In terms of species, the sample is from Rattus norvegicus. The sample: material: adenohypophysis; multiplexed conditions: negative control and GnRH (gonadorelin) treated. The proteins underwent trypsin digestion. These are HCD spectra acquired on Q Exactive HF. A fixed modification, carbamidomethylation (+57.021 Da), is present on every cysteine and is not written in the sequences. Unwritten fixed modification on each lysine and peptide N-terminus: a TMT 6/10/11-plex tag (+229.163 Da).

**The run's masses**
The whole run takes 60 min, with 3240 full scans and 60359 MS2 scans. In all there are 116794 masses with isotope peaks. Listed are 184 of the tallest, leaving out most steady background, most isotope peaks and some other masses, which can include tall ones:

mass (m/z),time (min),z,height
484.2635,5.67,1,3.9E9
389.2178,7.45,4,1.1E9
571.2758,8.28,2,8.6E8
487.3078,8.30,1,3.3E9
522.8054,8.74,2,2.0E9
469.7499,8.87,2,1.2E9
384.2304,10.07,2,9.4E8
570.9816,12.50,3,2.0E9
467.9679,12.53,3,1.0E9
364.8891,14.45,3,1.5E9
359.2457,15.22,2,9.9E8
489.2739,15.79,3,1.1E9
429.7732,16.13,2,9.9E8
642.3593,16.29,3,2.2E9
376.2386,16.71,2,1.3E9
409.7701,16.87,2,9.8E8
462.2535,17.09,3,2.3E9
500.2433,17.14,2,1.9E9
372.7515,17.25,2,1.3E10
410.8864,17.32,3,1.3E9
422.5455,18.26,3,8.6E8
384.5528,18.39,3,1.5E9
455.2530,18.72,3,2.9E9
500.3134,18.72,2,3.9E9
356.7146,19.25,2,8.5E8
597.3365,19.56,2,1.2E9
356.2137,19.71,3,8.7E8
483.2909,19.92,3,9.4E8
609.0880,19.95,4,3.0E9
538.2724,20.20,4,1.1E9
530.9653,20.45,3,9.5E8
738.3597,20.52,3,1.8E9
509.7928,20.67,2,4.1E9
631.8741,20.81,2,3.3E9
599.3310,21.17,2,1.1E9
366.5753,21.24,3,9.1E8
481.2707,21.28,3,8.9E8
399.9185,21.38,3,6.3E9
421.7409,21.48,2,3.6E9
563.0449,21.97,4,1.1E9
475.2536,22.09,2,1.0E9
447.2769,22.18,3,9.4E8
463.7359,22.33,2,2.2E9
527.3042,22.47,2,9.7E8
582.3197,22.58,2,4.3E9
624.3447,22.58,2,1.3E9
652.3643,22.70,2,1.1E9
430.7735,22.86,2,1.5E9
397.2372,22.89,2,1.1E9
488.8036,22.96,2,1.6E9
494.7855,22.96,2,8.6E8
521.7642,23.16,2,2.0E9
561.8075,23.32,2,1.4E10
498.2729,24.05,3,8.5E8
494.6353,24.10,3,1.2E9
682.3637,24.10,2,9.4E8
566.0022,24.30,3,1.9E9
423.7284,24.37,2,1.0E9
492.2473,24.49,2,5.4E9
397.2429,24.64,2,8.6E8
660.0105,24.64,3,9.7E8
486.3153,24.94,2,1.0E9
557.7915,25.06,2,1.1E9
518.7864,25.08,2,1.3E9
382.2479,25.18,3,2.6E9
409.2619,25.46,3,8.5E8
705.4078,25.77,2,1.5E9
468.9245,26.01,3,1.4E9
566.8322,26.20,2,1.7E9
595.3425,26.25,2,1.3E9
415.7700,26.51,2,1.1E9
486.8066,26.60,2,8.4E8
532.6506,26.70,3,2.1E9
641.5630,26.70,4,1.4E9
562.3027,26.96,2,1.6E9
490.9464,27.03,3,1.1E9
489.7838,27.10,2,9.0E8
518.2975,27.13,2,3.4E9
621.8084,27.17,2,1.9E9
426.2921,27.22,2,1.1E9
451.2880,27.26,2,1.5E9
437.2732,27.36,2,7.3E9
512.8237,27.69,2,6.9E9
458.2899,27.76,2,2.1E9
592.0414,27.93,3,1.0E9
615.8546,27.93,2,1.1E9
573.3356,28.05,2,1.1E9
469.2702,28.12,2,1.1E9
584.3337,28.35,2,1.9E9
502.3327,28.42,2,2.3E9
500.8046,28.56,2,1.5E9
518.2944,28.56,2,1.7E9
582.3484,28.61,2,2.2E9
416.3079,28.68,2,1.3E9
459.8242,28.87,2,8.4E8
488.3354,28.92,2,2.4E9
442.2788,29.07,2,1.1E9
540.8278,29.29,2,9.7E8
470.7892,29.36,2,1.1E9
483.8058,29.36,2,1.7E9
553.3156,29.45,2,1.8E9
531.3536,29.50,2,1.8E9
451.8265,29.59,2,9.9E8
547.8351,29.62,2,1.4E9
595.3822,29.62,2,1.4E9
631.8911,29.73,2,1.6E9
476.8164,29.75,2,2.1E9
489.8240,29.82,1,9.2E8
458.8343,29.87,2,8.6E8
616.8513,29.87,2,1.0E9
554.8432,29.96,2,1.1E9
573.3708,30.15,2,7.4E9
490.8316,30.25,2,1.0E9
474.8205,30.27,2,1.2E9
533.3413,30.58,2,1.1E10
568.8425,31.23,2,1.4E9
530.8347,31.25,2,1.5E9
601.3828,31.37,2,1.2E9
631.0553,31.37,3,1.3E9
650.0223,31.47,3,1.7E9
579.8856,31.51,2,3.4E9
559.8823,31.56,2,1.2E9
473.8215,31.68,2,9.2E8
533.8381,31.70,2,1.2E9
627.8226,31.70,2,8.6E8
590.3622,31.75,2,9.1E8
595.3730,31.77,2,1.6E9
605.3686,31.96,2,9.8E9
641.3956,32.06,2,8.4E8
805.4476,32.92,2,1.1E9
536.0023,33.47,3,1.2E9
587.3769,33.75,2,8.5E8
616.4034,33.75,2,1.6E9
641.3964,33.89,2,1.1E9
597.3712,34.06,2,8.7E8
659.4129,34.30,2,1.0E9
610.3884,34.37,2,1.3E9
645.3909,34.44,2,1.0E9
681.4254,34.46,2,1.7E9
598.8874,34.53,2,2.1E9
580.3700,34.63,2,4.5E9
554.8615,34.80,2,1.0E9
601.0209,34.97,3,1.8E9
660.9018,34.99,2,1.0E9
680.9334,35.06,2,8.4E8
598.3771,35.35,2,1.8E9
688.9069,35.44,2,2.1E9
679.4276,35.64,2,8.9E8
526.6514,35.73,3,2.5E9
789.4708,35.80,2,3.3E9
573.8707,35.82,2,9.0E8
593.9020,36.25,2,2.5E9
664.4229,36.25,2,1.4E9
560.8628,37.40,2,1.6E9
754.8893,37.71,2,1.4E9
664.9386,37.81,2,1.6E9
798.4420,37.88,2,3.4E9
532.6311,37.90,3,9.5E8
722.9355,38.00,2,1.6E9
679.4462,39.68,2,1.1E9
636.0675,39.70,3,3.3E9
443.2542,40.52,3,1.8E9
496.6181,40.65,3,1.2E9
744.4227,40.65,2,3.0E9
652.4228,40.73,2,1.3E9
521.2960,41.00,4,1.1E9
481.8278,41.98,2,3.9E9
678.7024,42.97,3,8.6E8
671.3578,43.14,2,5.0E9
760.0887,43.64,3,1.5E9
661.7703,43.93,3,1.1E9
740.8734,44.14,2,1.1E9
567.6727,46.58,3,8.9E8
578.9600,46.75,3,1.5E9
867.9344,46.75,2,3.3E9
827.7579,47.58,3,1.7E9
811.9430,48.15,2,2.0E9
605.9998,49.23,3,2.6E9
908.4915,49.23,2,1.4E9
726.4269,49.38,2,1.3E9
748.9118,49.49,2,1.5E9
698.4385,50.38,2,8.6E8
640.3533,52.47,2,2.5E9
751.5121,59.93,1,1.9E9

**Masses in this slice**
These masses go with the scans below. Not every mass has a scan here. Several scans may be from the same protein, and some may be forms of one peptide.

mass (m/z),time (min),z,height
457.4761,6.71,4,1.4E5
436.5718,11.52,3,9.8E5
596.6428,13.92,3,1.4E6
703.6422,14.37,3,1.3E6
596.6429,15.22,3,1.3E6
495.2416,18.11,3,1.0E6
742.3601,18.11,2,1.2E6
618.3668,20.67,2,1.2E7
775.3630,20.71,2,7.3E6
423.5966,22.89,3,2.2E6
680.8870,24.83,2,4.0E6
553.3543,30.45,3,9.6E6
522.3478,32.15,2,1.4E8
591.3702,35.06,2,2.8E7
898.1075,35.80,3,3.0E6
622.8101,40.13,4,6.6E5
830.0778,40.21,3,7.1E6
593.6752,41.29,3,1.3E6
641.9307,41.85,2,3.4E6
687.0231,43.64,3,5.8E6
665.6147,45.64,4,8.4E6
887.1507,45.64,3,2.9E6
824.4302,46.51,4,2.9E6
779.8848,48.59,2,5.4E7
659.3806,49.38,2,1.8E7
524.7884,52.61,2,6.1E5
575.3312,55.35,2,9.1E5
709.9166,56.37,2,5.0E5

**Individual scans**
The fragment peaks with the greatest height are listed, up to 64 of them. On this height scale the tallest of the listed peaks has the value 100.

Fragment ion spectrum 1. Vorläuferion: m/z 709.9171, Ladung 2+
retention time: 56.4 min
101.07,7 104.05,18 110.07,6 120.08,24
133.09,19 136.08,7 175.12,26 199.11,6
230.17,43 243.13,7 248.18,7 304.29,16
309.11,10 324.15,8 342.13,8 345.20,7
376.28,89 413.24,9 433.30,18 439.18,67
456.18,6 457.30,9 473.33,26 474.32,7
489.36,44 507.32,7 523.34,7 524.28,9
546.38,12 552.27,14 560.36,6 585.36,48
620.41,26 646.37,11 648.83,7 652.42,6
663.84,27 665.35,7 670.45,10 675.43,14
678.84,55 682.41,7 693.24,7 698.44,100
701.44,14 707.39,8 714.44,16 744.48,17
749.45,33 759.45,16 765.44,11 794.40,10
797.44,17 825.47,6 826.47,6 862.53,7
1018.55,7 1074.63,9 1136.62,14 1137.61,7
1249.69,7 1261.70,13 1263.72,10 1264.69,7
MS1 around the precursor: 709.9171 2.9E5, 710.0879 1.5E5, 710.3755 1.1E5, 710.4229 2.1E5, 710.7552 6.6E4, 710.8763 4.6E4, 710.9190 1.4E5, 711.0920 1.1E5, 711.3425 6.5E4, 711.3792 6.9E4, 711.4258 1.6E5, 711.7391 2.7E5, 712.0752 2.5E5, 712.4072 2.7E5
Assignment: none found

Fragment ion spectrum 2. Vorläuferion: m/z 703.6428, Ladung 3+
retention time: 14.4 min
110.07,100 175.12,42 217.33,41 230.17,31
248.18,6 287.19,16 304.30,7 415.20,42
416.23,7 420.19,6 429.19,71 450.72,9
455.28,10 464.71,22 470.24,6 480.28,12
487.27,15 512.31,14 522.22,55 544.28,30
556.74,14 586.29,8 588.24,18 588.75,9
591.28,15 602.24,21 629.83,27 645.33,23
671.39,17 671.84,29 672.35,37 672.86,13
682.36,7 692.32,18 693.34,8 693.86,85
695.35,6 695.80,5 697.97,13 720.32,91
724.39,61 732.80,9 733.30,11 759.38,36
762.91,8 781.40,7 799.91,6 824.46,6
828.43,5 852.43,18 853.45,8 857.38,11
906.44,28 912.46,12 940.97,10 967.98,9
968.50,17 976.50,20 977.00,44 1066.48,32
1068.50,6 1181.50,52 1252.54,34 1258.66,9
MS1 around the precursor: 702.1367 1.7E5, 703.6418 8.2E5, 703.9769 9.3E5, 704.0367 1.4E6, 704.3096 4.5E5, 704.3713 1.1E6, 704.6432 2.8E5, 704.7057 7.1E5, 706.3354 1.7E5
Assignment: GGCSEHADCFNTGPNTR (99%)
Source protein: Stabilin 1 (Stab1, D3ZWH1)
Fragment matches: 175.12 = y1 | 487.27 = y4 | 544.28 = y5 | 645.33 = y6 | 759.38 = y7 | 906.44 = y8 | 1066.48 = y9 | 1181.50 = y10 | 1252.54 = y11 | 287.19 = b1 | 591.28 = b4 | 720.32 = b5 | 857.38 = b6 | 429.19 = b6^2+ | 464.71 = b7^2+ | 522.22 = b8^2+ | 602.24 = b9^2+ | 732.80 = b11^2+ | 470.24 = y4-17 | 420.19 = b6-18^2+ | 692.32 = a5 | 697.97 = precursor-17^3+ | 110.07 = imm(H) | 230.17 = cleaved tag | 733.30 = b11^2+ 13C

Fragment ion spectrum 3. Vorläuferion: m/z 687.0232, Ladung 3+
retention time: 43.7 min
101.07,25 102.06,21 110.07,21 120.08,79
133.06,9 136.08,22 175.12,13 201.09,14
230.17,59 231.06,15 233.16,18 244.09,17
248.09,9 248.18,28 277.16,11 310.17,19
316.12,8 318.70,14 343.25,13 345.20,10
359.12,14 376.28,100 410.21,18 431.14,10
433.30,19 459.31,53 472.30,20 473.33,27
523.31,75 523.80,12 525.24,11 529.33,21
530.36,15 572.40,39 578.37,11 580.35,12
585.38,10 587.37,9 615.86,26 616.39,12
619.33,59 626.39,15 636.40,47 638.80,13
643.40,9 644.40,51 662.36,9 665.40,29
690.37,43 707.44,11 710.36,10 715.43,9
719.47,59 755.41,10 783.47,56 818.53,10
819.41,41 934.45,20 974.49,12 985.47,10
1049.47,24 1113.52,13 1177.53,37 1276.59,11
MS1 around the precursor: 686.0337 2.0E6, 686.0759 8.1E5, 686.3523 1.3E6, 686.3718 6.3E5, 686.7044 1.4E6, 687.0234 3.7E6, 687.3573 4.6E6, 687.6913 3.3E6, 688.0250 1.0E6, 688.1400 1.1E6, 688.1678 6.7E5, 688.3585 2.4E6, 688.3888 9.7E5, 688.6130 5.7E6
Assignment: EIM[+15.9949]AEDDQVFLM[+15.9949]K (98%)
Source protein: Cytoplasmic dynein 1 light intermediate chain 1 (Dync1li1, Q9QXU8)
Fragment matches: 376.28 = y1 | 523.31 = y2 | 636.40 = y3 | 318.70 = y3^2+ | 783.47 = y4 | 472.30 = b2 | 619.33 = b3 | 690.37 = b4 | 819.41 = b5 | 934.45 = b6 | 1049.47 = b7 | 1177.53 = b8 | 1276.59 = b9 | 459.31 = y2-64 | 572.40 = y3-64 | 719.47 = y4-64 | 755.41 = b5-64 | 985.47 = b7-64 | 1113.52 = b8-64 | 201.09 = internal-AE | 231.06 = internal-DD | 244.09 = internal-DQ | 316.12 = internal-AED | 359.12 = internal-DDQ | 431.14 = internal-AEDD | 101.07 = imm(Q) | 102.06 = imm(E) | 120.08 = imm(F) | 230.17 = cleaved tag

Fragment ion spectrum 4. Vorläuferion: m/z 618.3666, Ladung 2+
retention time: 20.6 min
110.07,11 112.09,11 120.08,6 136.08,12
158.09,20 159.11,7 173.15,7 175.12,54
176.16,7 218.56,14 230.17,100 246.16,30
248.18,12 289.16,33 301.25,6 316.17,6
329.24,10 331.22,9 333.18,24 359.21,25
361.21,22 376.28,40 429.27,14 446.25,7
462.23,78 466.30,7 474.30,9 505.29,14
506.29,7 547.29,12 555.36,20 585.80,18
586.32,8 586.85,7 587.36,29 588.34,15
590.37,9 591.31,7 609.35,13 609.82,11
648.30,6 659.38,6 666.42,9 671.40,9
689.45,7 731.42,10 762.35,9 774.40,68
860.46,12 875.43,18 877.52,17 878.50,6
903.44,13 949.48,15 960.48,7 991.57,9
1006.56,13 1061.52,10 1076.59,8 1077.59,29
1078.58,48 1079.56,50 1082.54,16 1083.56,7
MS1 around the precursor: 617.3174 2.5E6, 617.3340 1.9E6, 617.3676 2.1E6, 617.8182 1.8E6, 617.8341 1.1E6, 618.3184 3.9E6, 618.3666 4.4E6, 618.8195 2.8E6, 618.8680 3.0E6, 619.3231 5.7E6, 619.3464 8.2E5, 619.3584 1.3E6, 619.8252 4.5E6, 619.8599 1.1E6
Assignment: ESTAIEK (90%)
Source protein: A-kinase anchor protein 12 (Akap12, Q5QD51)
Fragment matches: 376.28 = y1 | 689.45 = y4 | 877.52 = y6 | 359.21 = b1 | 446.25 = b2 | 547.29 = b3 | 731.42 = b5 | 860.46 = b6 | 331.22 = a1 | 230.17 = cleaved tag
Another precursor seems to contribute: MLNADEGTR [z=2] - 175.12 = y1 | 462.23 = y4 | 588.34 = b3 | 648.30 = y6 | 659.38 = b4 | 774.40 = b5 | 875.43 = y8 | 903.44 = b6 | 1061.52 = b8

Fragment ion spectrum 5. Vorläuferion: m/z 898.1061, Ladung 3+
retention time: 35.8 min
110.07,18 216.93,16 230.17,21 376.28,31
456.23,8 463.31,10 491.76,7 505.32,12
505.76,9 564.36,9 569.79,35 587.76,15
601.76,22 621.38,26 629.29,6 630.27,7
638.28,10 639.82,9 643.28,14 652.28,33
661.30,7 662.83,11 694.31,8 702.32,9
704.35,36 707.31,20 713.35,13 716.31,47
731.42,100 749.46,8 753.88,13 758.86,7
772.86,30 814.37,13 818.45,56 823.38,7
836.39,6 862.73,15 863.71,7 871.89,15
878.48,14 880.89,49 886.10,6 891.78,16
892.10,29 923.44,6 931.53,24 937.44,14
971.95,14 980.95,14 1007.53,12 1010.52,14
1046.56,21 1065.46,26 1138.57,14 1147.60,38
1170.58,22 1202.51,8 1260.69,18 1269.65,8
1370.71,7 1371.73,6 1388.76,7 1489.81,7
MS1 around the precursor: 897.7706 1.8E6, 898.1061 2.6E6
Assignment: EMCVSGGDHTQLTDLSPEEK picked at isotope +1 (98%)
Source protein: A-kinase anchor protein 12 (Akap12, Q5QD51)
Fragment matches: 376.28 = y1 | 505.32 = y2 | 731.42 = y4 | 818.45 = y5 | 931.53 = y6 | 1046.56 = y7 | 1147.60 = y8 | 1260.69 = y9 | 1388.76 = y10 | 1489.81 = y11 | 836.39 = b5 | 1065.46 = b8 | 1202.51 = b9 | 601.76 = b9^2+ | 652.28 = b10^2+ | 716.31 = b11^2+ | 772.86 = b12^2+ | 823.38 = b13^2+ | 880.89 = b14^2+ | 937.44 = b15^2+ | 980.95 = b16^2+ | 1371.73 = y10-17 | 643.28 = b10-18^2+ | 707.31 = b11-18^2+ | 814.37 = b13-18^2+ | 871.89 = b14-18^2+ | 971.95 = b16-18^2+ | 891.78 = precursor-18^3+ | 892.10 = precursor-17^3+ | 110.07 = imm(H) | 230.17 = cleaved tag

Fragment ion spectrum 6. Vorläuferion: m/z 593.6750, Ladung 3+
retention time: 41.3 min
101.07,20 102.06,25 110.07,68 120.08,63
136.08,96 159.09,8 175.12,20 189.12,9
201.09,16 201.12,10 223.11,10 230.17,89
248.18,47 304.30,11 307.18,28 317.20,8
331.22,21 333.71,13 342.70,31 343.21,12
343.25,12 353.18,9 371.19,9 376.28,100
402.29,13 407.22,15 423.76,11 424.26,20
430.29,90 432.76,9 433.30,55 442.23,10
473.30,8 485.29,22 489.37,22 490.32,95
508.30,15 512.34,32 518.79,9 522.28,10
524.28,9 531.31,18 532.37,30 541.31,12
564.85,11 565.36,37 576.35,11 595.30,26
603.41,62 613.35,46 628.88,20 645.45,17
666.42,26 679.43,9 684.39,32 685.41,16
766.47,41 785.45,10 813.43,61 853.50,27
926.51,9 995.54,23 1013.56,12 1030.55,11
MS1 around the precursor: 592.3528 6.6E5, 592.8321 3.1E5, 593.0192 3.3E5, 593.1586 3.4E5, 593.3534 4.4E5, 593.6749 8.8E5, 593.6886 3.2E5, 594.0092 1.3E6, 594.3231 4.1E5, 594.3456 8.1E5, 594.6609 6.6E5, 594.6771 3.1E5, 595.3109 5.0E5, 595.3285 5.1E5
Assignment: SPAQAELSYLNK (99%)
Source protein: Band 4.1-like protein 4B (Epb41l4b, B2RYE5)
Fragment matches: 376.28 = y1 | 490.32 = y2 | 603.41 = y3 | 766.47 = y4 | 853.50 = y5 | 317.20 = b1 | 485.29 = b3 | 613.35 = b4 | 684.39 = b5 | 813.43 = b6 | 926.51 = b7 | 1013.56 = b8 | 473.30 = y2-17 | 995.54 = b8-18 | 442.23 = internal-QAEL | 101.07 = imm(Q) | 102.06 = imm(E) | 136.08 = imm(Y) | 230.17 = cleaved tag

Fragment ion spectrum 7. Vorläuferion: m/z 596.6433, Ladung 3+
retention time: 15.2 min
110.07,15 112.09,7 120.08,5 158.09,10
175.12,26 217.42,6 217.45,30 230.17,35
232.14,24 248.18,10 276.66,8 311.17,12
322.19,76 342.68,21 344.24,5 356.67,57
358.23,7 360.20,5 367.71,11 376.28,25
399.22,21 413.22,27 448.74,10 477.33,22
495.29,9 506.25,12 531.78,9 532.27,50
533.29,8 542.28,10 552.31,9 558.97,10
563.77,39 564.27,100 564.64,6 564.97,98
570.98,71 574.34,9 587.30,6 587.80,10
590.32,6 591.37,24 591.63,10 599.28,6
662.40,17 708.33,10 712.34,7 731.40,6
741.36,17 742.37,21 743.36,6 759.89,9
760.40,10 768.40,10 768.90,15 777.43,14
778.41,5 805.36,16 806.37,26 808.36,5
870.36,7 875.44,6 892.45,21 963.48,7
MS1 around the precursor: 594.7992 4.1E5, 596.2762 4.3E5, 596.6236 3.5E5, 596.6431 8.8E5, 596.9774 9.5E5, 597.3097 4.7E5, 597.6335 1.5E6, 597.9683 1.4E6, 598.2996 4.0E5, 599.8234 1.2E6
Assignment: QHGCLAN[+0.9840]DANTK (99%)
Source protein: ADP-ribosylation factor GTPase-activating protein 2 (Arfgap2, Q3MID3)
Fragment matches: 376.28 = y1 | 477.33 = y2 | 591.37 = y3 | 662.40 = y4 | 777.43 = y5 | 892.45 = y6 | 963.48 = y7 | 358.23 = b1 | 495.29 = b2 | 552.31 = b3 | 276.66 = b3^2+ | 712.34 = b4 | 356.67 = b4^2+ | 413.22 = b5^2+ | 448.74 = b6^2+ | 506.25 = b7^2+ | 563.77 = b8^2+ | 599.28 = b9^2+ | 574.34 = y3-17 | 760.40 = y5-17 | 875.44 = y6-17 | 110.07 = imm(H) | 230.17 = cleaved tag

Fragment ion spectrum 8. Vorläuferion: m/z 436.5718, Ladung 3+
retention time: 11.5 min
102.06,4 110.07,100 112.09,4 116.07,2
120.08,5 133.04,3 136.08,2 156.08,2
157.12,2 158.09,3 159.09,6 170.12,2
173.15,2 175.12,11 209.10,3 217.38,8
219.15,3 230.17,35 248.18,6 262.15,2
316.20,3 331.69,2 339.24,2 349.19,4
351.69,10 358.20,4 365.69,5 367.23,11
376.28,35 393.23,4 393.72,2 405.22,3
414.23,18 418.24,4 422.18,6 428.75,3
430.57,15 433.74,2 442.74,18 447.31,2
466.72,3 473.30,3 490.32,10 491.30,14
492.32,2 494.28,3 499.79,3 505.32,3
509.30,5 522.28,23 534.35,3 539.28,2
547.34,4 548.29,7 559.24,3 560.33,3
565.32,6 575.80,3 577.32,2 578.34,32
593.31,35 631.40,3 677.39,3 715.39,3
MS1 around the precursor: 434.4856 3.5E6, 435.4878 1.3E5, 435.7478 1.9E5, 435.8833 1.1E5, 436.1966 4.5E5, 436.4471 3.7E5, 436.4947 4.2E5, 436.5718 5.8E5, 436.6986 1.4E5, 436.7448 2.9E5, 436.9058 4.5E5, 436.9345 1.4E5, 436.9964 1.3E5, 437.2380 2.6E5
Assignment: YEAHSDK (99%)
Source protein: Vacuolar protein sorting-associated protein 4A (Vps4a, Q793F9)
Fragment matches: 376.28 = y1 | 491.30 = y2 | 578.34 = y3 | 715.39 = y4 | 358.20 = y4^2+ | 393.72 = y5^2+ | 393.23 = b1 | 522.28 = b2 | 593.31 = b3 | 365.69 = b4^2+ | 466.72 = b6^2+ | 473.30 = y2-18 | 349.19 = y4-18^2+ | 494.28 = a2 | 565.32 = a3 | 430.57 = precursor-18^3+ | 209.10 = internal-AH | 102.06 = imm(E) | 110.07 = imm(H) | 136.08 = imm(Y) | 230.17 = cleaved tag

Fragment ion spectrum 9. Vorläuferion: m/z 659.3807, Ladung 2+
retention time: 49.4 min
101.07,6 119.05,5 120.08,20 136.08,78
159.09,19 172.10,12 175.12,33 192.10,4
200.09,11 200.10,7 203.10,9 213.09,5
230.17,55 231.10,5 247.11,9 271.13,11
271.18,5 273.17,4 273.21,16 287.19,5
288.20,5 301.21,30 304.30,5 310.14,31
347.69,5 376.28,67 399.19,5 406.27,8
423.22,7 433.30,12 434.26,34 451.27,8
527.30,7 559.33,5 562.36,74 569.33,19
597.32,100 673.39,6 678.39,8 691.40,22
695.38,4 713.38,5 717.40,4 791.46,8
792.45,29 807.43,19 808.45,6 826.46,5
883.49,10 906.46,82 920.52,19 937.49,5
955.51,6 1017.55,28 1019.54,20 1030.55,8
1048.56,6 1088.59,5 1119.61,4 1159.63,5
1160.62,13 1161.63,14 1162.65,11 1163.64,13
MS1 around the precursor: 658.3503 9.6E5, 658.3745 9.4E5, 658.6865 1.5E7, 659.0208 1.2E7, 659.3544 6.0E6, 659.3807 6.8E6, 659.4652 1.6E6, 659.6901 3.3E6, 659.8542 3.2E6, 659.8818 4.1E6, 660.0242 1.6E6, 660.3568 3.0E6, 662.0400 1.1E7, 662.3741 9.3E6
Assignment: APEWLGFIR (99%)
Source protein: RCG21092 (rCG_21092, A6KDI1)
Fragment matches: 175.12 = y1 | 288.20 = y2 | 791.46 = y6 | 1017.55 = y8 | 301.21 = b1 | 527.30 = b3 | 713.38 = b4 | 826.46 = b5 | 883.49 = b6 | 1030.55 = b7 | 271.18 = y2-17 | 695.38 = b4-18 | 808.45 = b5-18 | 273.21 = a1 | 120.08 = imm(F) | 159.09 = imm(W) | 230.17 = cleaved tag

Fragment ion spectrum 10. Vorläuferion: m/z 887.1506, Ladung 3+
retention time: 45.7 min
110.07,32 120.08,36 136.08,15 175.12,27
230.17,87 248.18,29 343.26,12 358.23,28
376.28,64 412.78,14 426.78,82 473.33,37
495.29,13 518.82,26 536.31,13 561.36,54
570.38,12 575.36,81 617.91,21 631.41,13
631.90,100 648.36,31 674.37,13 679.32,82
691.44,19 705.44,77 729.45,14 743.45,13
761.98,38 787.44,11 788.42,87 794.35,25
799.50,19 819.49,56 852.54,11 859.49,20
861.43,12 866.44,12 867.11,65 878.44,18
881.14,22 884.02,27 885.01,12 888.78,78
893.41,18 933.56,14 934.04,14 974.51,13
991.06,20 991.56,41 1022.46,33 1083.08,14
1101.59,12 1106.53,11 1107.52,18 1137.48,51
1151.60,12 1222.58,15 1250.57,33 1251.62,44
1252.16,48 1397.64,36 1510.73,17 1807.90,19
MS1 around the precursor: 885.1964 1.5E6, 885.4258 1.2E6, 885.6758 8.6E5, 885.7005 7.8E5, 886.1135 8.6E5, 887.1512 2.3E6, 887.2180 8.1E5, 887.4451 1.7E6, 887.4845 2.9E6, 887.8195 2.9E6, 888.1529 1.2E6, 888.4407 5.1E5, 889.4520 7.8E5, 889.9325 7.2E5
Assignment: QHKPSIIFIDEVDSLCGSR (99%)
Source protein: Vacuolar protein sorting-associated protein 4A (Vps4a, Q793F9)
Fragment matches: 175.12 = y1 | 679.32 = y6 | 794.35 = y7 | 893.41 = y8 | 1022.46 = y9 | 1137.48 = y10 | 1250.57 = y11 | 1397.64 = y12 | 1510.73 = y13 | 1807.90 = y16 | 1083.08 = y17^2+ | 1151.60 = y18^2+ | 358.23 = b1 | 495.29 = b2 | 852.54 = b3 | 426.78 = b3^2+ | 518.82 = b5^2+ | 575.36 = b6^2+ | 631.90 = b7^2+ | 705.44 = b8^2+ | 761.98 = b9^2+ | 819.49 = b10^2+ | 884.02 = b11^2+ | 991.06 = b13^2+ | 881.14 = precursor-18^3+ | 110.07 = imm(H) | 120.08 = imm(F) | 230.17 = cleaved tag | 991.56 = b13^2+ 13C

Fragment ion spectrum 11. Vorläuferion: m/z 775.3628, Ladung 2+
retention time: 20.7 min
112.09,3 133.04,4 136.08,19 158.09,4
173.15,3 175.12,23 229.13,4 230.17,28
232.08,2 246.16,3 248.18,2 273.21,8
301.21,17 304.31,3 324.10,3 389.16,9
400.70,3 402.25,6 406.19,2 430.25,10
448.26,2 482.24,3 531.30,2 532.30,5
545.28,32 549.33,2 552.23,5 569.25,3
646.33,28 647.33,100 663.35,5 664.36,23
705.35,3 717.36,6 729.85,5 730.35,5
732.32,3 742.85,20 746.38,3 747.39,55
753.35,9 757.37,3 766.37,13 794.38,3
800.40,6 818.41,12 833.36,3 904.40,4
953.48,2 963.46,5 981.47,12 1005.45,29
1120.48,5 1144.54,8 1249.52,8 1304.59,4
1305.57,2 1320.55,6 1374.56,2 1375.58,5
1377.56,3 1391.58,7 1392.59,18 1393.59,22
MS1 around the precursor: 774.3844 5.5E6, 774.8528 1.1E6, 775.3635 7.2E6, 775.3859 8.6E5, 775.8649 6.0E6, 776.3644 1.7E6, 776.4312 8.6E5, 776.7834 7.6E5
Assignment: AEDTATYYCAR (99%)
Source protein: RCG21092 (rCG_21092, A6KDI1)
Fragment matches: 175.12 = y1 | 246.16 = y2 | 406.19 = y3 | 569.25 = y4 | 732.32 = y5 | 833.36 = y6 | 904.40 = y7 | 1005.45 = y8 | 1120.48 = y9 | 1249.52 = y10 | 301.21 = b1 | 430.25 = b2 | 545.28 = b3 | 646.33 = b4 | 717.36 = b5 | 818.41 = b6 | 981.47 = b7 | 1144.54 = b8 | 158.09 = y1-17 | 229.13 = y2-17 | 389.16 = y3-17 | 552.23 = y4-17 | 800.40 = b6-18 | 963.46 = b7-18 | 273.21 = a1 | 402.25 = a2 | 953.48 = a7 | 232.08 = internal-CA | 324.10 = internal-YC | 112.09 = imm(R-17) | 133.04 = imm(C(cam)) | 136.08 = imm(Y) | 230.17 = cleaved tag

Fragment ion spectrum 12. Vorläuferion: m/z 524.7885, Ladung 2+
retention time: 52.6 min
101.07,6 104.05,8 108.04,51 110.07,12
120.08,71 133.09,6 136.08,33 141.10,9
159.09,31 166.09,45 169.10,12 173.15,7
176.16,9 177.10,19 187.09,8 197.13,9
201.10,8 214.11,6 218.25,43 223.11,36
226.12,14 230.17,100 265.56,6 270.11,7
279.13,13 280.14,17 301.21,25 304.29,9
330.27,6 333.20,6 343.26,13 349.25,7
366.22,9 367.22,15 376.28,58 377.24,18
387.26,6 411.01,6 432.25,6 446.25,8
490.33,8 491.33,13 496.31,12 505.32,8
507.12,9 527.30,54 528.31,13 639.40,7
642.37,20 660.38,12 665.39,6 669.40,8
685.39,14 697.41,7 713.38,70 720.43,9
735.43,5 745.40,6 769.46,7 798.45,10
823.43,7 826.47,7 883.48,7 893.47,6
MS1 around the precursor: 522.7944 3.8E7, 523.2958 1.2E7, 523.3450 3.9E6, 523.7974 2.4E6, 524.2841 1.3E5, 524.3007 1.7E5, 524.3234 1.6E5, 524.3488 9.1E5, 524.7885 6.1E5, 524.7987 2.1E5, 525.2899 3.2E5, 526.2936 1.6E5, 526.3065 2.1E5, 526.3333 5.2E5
Compared with scan 9, this peptide measures about 269.18 Da lighter. Shared peaks include scan 9's b1, b3, b4, b5 and b6.
Assignment: APEWLGF (95%)
Source protein: RCG21092 (rCG_21092, A6KDI1)
Fragment matches: 166.09 = y1 | 223.11 = y2 | 301.21 = b1 | 527.30 = b3 | 713.38 = b4 | 826.47 = b5 | 883.48 = b6 | 685.39 = a4 | 120.08 = imm(F) | 159.09 = imm(W) | 230.17 = cleaved tag

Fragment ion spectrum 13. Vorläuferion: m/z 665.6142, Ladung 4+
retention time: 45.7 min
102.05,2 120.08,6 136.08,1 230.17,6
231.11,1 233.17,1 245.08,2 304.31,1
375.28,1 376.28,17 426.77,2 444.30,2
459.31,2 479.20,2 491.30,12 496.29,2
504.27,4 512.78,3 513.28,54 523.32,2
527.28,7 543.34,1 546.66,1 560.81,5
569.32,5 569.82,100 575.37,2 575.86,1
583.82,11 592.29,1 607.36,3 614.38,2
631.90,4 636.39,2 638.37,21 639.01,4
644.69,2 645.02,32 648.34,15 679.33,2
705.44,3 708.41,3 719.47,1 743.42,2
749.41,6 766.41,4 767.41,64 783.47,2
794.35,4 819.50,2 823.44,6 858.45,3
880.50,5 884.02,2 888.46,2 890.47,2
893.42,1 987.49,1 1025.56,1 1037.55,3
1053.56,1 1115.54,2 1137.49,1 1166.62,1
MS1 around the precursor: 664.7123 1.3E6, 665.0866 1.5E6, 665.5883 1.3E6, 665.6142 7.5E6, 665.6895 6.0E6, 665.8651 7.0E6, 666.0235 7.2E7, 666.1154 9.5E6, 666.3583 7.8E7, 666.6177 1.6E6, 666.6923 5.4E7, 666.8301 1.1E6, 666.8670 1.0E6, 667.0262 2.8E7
Same neutral mass as scan 10, in a different charge state and at about the same time. The peaks in common include that scan's b7^2+, b8^2+, b10^2+, b11^2+, y6, y7, y8 and y10.
Assignment: QHKPSIIFIDEVDSLCGSR (90%)
Source protein: Vacuolar protein sorting-associated protein 4A (Vps4a, Q793F9)
Fragment matches: 479.20 = y4 | 592.29 = y5 | 679.33 = y6 | 794.35 = y7 | 893.42 = y8 | 1137.49 = y10 | 426.77 = b3^2+ | 575.37 = b6^2+ | 631.90 = b7^2+ | 705.44 = b8^2+ | 819.50 = b10^2+ | 546.66 = b10^3+ | 884.02 = b11^2+ | 1025.56 = b14-18^2+ | 102.05 = imm(E) | 120.08 = imm(F) | 230.17 = cleaved tag

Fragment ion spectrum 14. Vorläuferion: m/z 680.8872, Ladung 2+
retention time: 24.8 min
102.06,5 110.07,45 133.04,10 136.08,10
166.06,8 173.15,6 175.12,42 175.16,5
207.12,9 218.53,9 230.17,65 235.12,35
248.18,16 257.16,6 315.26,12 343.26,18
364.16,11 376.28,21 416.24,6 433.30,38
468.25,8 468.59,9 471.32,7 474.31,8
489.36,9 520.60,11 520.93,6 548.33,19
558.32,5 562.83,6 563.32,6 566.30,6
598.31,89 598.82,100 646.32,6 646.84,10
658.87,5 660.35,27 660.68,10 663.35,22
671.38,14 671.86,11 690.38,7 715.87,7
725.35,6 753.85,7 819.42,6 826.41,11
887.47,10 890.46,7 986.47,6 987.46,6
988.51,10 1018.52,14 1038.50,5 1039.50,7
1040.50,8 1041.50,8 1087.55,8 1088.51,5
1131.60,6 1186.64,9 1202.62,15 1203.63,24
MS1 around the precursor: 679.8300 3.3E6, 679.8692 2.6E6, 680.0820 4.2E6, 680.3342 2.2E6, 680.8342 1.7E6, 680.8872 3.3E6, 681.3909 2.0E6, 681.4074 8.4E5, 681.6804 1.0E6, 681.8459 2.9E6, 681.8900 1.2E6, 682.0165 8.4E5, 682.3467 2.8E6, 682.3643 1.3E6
Assignment: IQAESETVVR (99%)
Source protein: Dystonin (Dst, A0A8I6B4H4)
Fragment matches: 175.12 = y1 | 474.31 = y4 | 690.38 = y6 | 819.42 = y7 | 890.46 = y8 | 1018.52 = y9 | 343.26 = b1 | 471.32 = b2 | 671.38 = b4 | 887.47 = b6 | 988.51 = b7 | 1186.64 = b9 | 257.16 = y2-17 | 315.26 = a1 | 102.06 = imm(E) | 230.17 = cleaved tag

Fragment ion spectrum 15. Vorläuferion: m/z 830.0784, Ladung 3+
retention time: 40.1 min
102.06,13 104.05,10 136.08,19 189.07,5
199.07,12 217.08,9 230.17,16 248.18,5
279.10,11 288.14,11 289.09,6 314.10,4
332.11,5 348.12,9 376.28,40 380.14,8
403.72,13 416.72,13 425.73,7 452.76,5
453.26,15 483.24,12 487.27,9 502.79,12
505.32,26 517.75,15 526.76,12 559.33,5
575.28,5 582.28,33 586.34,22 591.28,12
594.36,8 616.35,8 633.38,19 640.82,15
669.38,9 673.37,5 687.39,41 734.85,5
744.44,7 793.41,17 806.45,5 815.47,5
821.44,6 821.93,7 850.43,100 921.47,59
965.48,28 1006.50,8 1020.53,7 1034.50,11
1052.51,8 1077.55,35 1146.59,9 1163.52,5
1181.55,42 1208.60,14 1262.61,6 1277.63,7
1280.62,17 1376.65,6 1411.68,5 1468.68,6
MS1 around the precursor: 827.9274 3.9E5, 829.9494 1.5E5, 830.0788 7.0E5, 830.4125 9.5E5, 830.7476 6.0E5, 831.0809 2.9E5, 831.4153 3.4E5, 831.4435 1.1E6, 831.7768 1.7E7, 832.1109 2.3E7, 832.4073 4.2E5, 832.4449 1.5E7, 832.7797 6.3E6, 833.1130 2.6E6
Assignment: AADVTYDSEVMGVAGCQEK (99%)
Source protein: A-kinase anchor protein 12 (Akap12, Q5QD51)
Fragment matches: 376.28 = y1 | 505.32 = y2 | 633.38 = y3 | 793.41 = y4 | 850.43 = y5 | 921.47 = y6 | 1020.53 = y7 | 1077.55 = y8 | 1208.60 = y9 | 487.27 = b3 | 586.34 = b4 | 687.39 = b5 | 965.48 = b7 | 1052.51 = b8 | 1181.55 = b9 | 1280.62 = b10 | 1468.68 = b12 | 616.35 = y3-17 | 669.38 = b5-18 | 1034.50 = b8-18 | 1262.61 = b10-18 | 189.07 = internal-MG | 199.07 = internal-SE-18 | 217.08 = internal-SE | 279.10 = internal-YD | 288.14 = internal-VMG | 289.09 = internal-CQ | 314.10 = internal-DSE-18 | 332.11 = internal-DSE | 380.14 = internal-TYD | 102.06 = imm(E) | 104.05 = imm(M) | 136.08 = imm(Y) | 230.17 = cleaved tag

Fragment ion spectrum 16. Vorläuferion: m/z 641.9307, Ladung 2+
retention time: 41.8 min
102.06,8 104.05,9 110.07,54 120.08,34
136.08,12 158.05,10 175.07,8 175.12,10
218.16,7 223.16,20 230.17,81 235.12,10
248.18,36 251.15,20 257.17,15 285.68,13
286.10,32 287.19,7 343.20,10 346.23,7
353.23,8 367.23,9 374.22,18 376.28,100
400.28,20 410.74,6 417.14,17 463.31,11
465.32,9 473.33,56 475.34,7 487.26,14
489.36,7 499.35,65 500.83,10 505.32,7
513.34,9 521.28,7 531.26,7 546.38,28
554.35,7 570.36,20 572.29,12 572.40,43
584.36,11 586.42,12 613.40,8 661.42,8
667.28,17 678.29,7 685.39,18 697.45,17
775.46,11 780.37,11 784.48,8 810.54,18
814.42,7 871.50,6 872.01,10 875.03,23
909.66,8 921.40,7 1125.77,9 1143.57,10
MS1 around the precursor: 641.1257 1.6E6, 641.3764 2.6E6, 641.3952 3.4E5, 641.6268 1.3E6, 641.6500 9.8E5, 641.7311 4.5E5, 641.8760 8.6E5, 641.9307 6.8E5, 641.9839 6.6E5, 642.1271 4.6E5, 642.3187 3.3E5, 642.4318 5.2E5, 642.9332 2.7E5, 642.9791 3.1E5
Assignment: GSPIILPK (99%)
Source protein: Cyclin-dependent kinase 12 (Cdk12, Q3MJK5)
Fragment matches: 376.28 = y1 | 473.33 = y2 | 586.42 = y3 | 287.19 = b1 | 374.22 = b2 | 584.36 = b4 | 697.45 = b5 | 810.54 = b6 | 346.23 = a2 | 230.17 = cleaved tag

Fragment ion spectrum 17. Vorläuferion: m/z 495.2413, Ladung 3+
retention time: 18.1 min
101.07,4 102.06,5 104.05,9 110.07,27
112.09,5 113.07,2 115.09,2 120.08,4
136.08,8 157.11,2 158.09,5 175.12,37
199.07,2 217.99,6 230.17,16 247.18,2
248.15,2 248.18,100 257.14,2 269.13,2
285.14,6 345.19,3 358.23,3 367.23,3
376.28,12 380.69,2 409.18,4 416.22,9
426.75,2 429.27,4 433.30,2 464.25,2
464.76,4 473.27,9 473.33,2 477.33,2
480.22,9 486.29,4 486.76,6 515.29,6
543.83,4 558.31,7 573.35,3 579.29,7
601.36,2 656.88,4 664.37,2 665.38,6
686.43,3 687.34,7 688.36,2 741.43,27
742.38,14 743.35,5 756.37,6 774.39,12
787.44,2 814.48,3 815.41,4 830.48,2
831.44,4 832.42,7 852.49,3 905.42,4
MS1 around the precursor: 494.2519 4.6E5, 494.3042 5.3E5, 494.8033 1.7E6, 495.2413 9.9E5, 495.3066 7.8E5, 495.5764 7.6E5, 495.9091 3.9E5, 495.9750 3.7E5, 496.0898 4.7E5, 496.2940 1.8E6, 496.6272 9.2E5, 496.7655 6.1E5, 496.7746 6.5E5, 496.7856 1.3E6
Assignment: QAEESMVASM[+15.9949]R (99%)
Source protein: ADP-ribosylation factor GTPase-activating protein 2 (Arfgap2, Q3MID3)
Fragment matches: 175.12 = y1 | 409.18 = y3 | 480.22 = y4 | 579.29 = y5 | 358.23 = b1 | 429.27 = b2 | 558.31 = b3 | 687.34 = b4 | 774.39 = b5 | 905.42 = b6 | 157.11 = y1-18 | 158.09 = y1-17 | 515.29 = y5-64 | 756.37 = b5-18 | 101.07 = imm(Q) | 102.06 = imm(E) | 104.05 = imm(M) | 112.09 = imm(R-17) | 230.17 = cleaved tag

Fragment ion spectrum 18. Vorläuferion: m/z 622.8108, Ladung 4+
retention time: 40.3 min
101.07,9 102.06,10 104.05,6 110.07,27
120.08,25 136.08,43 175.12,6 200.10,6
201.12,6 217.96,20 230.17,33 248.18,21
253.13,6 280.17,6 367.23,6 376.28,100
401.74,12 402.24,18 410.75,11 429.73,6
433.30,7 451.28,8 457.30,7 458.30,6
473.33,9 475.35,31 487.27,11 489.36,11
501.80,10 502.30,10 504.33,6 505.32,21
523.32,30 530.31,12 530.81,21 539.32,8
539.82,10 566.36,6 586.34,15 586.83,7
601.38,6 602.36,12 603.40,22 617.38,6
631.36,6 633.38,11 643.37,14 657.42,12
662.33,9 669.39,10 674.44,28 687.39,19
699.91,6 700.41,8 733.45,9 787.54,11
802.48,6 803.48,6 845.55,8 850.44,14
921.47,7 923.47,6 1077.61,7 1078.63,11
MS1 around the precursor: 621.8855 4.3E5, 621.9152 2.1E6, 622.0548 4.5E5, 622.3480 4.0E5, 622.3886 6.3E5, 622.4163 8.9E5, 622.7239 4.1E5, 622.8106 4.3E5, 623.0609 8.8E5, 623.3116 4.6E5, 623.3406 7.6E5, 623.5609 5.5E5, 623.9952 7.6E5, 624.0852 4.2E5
The same neutral mass as scan 15, in a different charge state and at about the same time. The peaks in common include scan 15's b3, b4, b5, y1, y2, y3 and y6.
Assignment: AADVTYDSEVMGVAGCQEK (90%)
Source protein: A-kinase anchor protein 12 (Akap12, Q5QD51)
Fragment matches: 376.28 = y1 | 505.32 = y2 | 633.38 = y3 | 921.47 = y6 | 487.27 = b3 | 586.34 = b4 | 687.39 = b5 | 850.44 = b6 | 101.07 = imm(Q) | 102.06 = imm(E) | 104.05 = imm(M) | 136.08 = imm(Y) | 230.17 = cleaved tag

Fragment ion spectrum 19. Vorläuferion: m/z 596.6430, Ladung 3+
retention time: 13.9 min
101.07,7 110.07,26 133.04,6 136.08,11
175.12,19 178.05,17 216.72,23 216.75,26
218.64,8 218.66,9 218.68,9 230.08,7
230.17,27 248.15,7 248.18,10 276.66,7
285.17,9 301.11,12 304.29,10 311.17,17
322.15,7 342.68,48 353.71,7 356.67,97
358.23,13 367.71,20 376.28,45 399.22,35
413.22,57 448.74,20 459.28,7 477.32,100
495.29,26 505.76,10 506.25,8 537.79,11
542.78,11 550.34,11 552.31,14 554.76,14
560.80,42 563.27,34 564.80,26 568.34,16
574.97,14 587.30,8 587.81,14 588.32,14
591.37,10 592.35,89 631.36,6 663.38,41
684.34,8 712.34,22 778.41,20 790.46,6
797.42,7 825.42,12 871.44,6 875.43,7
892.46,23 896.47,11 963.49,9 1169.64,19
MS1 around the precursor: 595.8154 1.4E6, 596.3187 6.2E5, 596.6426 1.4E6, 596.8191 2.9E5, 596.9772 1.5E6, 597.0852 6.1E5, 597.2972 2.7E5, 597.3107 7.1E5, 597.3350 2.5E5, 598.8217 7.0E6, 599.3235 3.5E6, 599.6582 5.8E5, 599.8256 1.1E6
Same precursor as scan 7. A modification may sit on another residue here, which would move the fragments between the two sites. Recurring here: that scan's b4, b4^2+, b5^2+, b6^2+, y1, y2, y6 and y7.
Assignment: QHGCLANDAN[+0.9840]TK (98%)
Source protein: ADP-ribosylation factor GTPase-activating protein 2 (Arfgap2, Q3MID3)
Fragment matches: 376.28 = y1 | 477.32 = y2 | 592.35 = y3 | 663.38 = y4 | 778.41 = y5 | 892.46 = y6 | 963.49 = y7 | 358.23 = b1 | 495.29 = b2 | 248.15 = b2^2+ | 552.31 = b3 | 276.66 = b3^2+ | 712.34 = b4 | 356.67 = b4^2+ | 825.42 = b5 | 413.22 = b5^2+ | 896.47 = b6 | 448.74 = b6^2+ | 505.76 = b7^2+ | 563.27 = b8^2+ | 875.43 = y6-17 | 554.76 = b8-17^2+ | 684.34 = a4 | 230.08 = internal-ND | 301.11 = internal-AND | 101.07 = imm(Q) | 110.07 = imm(H) | 133.04 = imm(C(cam)) | 230.17 = cleaved tag

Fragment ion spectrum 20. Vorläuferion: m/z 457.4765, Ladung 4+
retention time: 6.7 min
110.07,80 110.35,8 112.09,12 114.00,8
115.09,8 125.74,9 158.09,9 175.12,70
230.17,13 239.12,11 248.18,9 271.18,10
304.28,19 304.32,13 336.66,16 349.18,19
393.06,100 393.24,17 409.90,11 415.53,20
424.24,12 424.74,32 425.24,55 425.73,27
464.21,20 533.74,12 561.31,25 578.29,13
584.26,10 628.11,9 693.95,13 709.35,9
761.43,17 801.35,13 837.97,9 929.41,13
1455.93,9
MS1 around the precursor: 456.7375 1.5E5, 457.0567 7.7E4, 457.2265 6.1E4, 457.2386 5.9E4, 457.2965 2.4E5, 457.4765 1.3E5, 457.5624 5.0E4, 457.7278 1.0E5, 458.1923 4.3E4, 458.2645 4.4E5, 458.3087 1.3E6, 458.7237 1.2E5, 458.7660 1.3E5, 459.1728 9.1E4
Assignment: ETTVTHQEAHDSSR (99%)
Source protein: HCLS1-associated protein X-1 (Hax1, Q7TSE9)
Fragment matches: 175.12 = y1 | 349.18 = y3 | 464.21 = y4 | 336.66 = y6^2+ | 801.35 = y7 | 929.41 = y8 | 533.74 = y9^2+ | 584.26 = y10^2+ | 561.31 = b3 | 761.43 = b5 | 578.29 = b8^2+ | 158.09 = y1-17 | 239.12 = internal-TH | 110.07 = imm(H) | 112.09 = imm(R-17) | 230.17 = cleaved tag

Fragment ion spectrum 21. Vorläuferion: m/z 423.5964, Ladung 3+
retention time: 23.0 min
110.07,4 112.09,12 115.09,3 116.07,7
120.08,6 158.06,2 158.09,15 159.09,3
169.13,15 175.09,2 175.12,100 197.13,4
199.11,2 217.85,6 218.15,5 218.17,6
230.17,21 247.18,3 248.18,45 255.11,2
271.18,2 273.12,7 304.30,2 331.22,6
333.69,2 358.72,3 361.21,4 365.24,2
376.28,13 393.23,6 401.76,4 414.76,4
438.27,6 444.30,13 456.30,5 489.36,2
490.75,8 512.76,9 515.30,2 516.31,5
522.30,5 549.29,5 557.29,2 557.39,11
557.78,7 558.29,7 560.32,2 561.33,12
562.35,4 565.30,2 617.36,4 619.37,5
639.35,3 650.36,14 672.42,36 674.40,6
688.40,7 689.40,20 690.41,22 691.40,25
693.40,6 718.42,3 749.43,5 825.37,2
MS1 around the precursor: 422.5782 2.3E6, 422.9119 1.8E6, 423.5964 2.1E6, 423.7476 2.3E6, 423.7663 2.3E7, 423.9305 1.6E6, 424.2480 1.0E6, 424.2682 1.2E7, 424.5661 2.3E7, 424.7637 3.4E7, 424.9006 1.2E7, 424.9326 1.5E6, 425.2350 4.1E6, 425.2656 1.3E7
Assignment: AHLDNLK (90%)
Source protein: phosphatidate phosphatase (Lpin1, A6HAS6)
Fragment matches: 376.28 = y1 | 489.36 = y2 | 438.27 = b2 | 333.69 = b4^2+ | 110.07 = imm(H) | 230.17 = cleaved tag

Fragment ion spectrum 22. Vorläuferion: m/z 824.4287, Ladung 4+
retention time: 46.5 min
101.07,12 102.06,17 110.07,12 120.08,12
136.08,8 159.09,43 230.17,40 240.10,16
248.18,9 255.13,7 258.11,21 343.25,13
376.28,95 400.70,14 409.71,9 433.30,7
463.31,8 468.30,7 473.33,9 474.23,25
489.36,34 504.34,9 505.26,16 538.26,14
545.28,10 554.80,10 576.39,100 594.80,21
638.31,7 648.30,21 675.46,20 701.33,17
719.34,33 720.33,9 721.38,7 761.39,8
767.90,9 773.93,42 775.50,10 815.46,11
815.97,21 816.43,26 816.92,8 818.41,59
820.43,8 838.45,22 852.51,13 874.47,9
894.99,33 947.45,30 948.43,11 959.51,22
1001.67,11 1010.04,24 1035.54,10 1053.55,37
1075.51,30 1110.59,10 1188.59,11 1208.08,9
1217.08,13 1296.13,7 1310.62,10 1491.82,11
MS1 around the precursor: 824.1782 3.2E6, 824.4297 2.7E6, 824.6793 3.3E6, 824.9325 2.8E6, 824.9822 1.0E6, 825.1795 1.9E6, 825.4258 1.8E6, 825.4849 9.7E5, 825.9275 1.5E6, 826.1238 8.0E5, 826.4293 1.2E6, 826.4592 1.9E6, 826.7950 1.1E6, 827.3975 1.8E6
Assignment: AEDSSVEQLSTEIEPSREESWVSIK picked at isotope +1 (99%)
Source protein: A-kinase anchor protein 12 (Akap12, Q5QD51)
Fragment matches: 376.28 = y1 | 489.36 = y2 | 576.39 = y3 | 675.46 = y4 | 773.93 = y11^2+ | 838.45 = y12^2+ | 894.99 = y13^2+ | 959.51 = y14^2+ | 1010.04 = y15^2+ | 1053.55 = y16^2+ | 545.28 = b3 | 719.34 = b5 | 818.41 = b6 | 947.45 = b7 | 1075.51 = b8 | 1188.59 = b9 | 1217.08 = b20^2+ | 701.33 = b5-18 | 1208.08 = b20-18^2+ | 240.10 = internal-EQ-18 | 258.11 = internal-EQ | 101.07 = imm(Q) | 102.06 = imm(E) | 159.09 = imm(W) | 230.17 = cleaved tag

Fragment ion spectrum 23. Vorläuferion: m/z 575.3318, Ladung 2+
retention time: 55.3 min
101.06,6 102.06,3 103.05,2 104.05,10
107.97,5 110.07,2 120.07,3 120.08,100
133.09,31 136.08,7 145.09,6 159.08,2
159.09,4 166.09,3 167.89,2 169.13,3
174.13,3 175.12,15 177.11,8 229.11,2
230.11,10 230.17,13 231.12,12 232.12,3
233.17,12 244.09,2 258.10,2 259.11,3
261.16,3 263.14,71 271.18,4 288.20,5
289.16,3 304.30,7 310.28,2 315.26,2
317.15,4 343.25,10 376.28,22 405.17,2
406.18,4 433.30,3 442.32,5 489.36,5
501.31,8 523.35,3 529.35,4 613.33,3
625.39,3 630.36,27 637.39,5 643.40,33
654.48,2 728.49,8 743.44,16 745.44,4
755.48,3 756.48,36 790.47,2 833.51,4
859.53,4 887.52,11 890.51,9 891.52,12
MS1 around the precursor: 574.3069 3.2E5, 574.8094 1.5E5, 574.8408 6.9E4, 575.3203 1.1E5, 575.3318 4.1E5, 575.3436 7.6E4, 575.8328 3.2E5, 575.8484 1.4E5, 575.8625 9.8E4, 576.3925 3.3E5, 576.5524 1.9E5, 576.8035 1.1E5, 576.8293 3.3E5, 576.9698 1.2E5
Assignment: LVSNLMPF (99%)
Source protein: SWI/SNF-related matrix-associated actin-dependent regulator of chromatin subfamily A-like protein 1 (Smarcal1, B4F769)
Fragment matches: 166.09 = y1 | 263.14 = y2 | 343.25 = b1 | 442.32 = b2 | 529.35 = b3 | 643.40 = b4 | 756.48 = b5 | 887.52 = b6 | 625.39 = b4-18 | 315.26 = a1 | 728.49 = a5 | 859.53 = a6 | 104.05 = imm(M) | 120.08 = imm(F) | 230.17 = cleaved tag

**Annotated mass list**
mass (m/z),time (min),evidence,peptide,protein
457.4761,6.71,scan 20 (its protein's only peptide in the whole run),ETTVTHQEAHDSSR,Hax1 (rests on one peptide)
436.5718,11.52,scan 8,YEAHSDK,Vps4a
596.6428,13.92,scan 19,QHGCLANDAN[+0.9840]TK,Arfgap2
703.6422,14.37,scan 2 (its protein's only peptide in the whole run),GGCSEHADCFNTGPNTR,Stab1 (rests on one peptide)
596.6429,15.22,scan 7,QHGCLAN[+0.9840]DANTK,Arfgap2
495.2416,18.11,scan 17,QAEESMVASM[+15.9949]R,Arfgap2
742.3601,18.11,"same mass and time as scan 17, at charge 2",QAEESMVASM[+15.9949]R,Arfgap2
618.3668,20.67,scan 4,ESTAIEK,Akap12
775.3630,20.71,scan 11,AEDTATYYCAR,RCG21092 (A6KDI1)
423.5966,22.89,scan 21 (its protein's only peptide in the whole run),AHLDNLK,Lpin1 (rests on one peptide)
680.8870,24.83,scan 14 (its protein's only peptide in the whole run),IQAESETVVR,Dst (rests on one peptide)
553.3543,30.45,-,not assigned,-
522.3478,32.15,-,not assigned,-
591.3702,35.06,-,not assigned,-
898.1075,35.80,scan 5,EMCVSGGDHTQLTDLSPEEK picked at isotope +1,Akap12
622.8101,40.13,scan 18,AADVTYDSEVMGVAGCQEK,Akap12
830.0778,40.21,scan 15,AADVTYDSEVMGVAGCQEK,Akap12
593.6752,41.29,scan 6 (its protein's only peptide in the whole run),SPAQAELSYLNK,Epb41l4b (rests on one peptide)
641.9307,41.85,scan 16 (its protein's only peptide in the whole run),GSPIILPK,Cdk12 (rests on one peptide)
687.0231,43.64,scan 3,EIM[+15.9949]AEDDQVFLM[+15.9949]K,Dync1li1
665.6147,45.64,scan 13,QHKPSIIFIDEVDSLCGSR,Vps4a
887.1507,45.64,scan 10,QHKPSIIFIDEVDSLCGSR,Vps4a
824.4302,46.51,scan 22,AEDSSVEQLSTEIEPSREESWVSIK picked at isotope +1,Akap12
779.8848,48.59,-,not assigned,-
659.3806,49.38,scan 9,APEWLGFIR,RCG21092 (A6KDI1)
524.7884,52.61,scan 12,APEWLGF,RCG21092 (A6KDI1)
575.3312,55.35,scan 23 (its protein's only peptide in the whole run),LVSNLMPF,Smarcal1 (rests on one peptide)
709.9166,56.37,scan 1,not assigned,-

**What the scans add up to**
- Scans 4, 5, 15, 18 and 22: 4 peptides of A-kinase anchor protein 12 (Akap12, Q5QD51). These scans cover residues 454-473, 767-791, 1262-1280 and 1482-1488 of its 1687 residues.
- Scans 7, 17 and 19: 2 peptides of ADP-ribosylation factor GTPase-activating protein 2 (Arfgap2, Q3MID3). These scans cover residues 94-105 and 264-274 of its 520 residues.
- Scans 8, 10 and 13: 2 peptides of Vacuolar protein sorting-associated protein 4A (Vps4a, Q793F9). These scans cover residues 45-51 and 218-236 of its 437 residues.
- Scans 9, 11 and 12: 3 peptides of RCG21092 (rCG_21092, A6KDI1). These scans cover residues 63-71 and 109-119 of its 119 residues.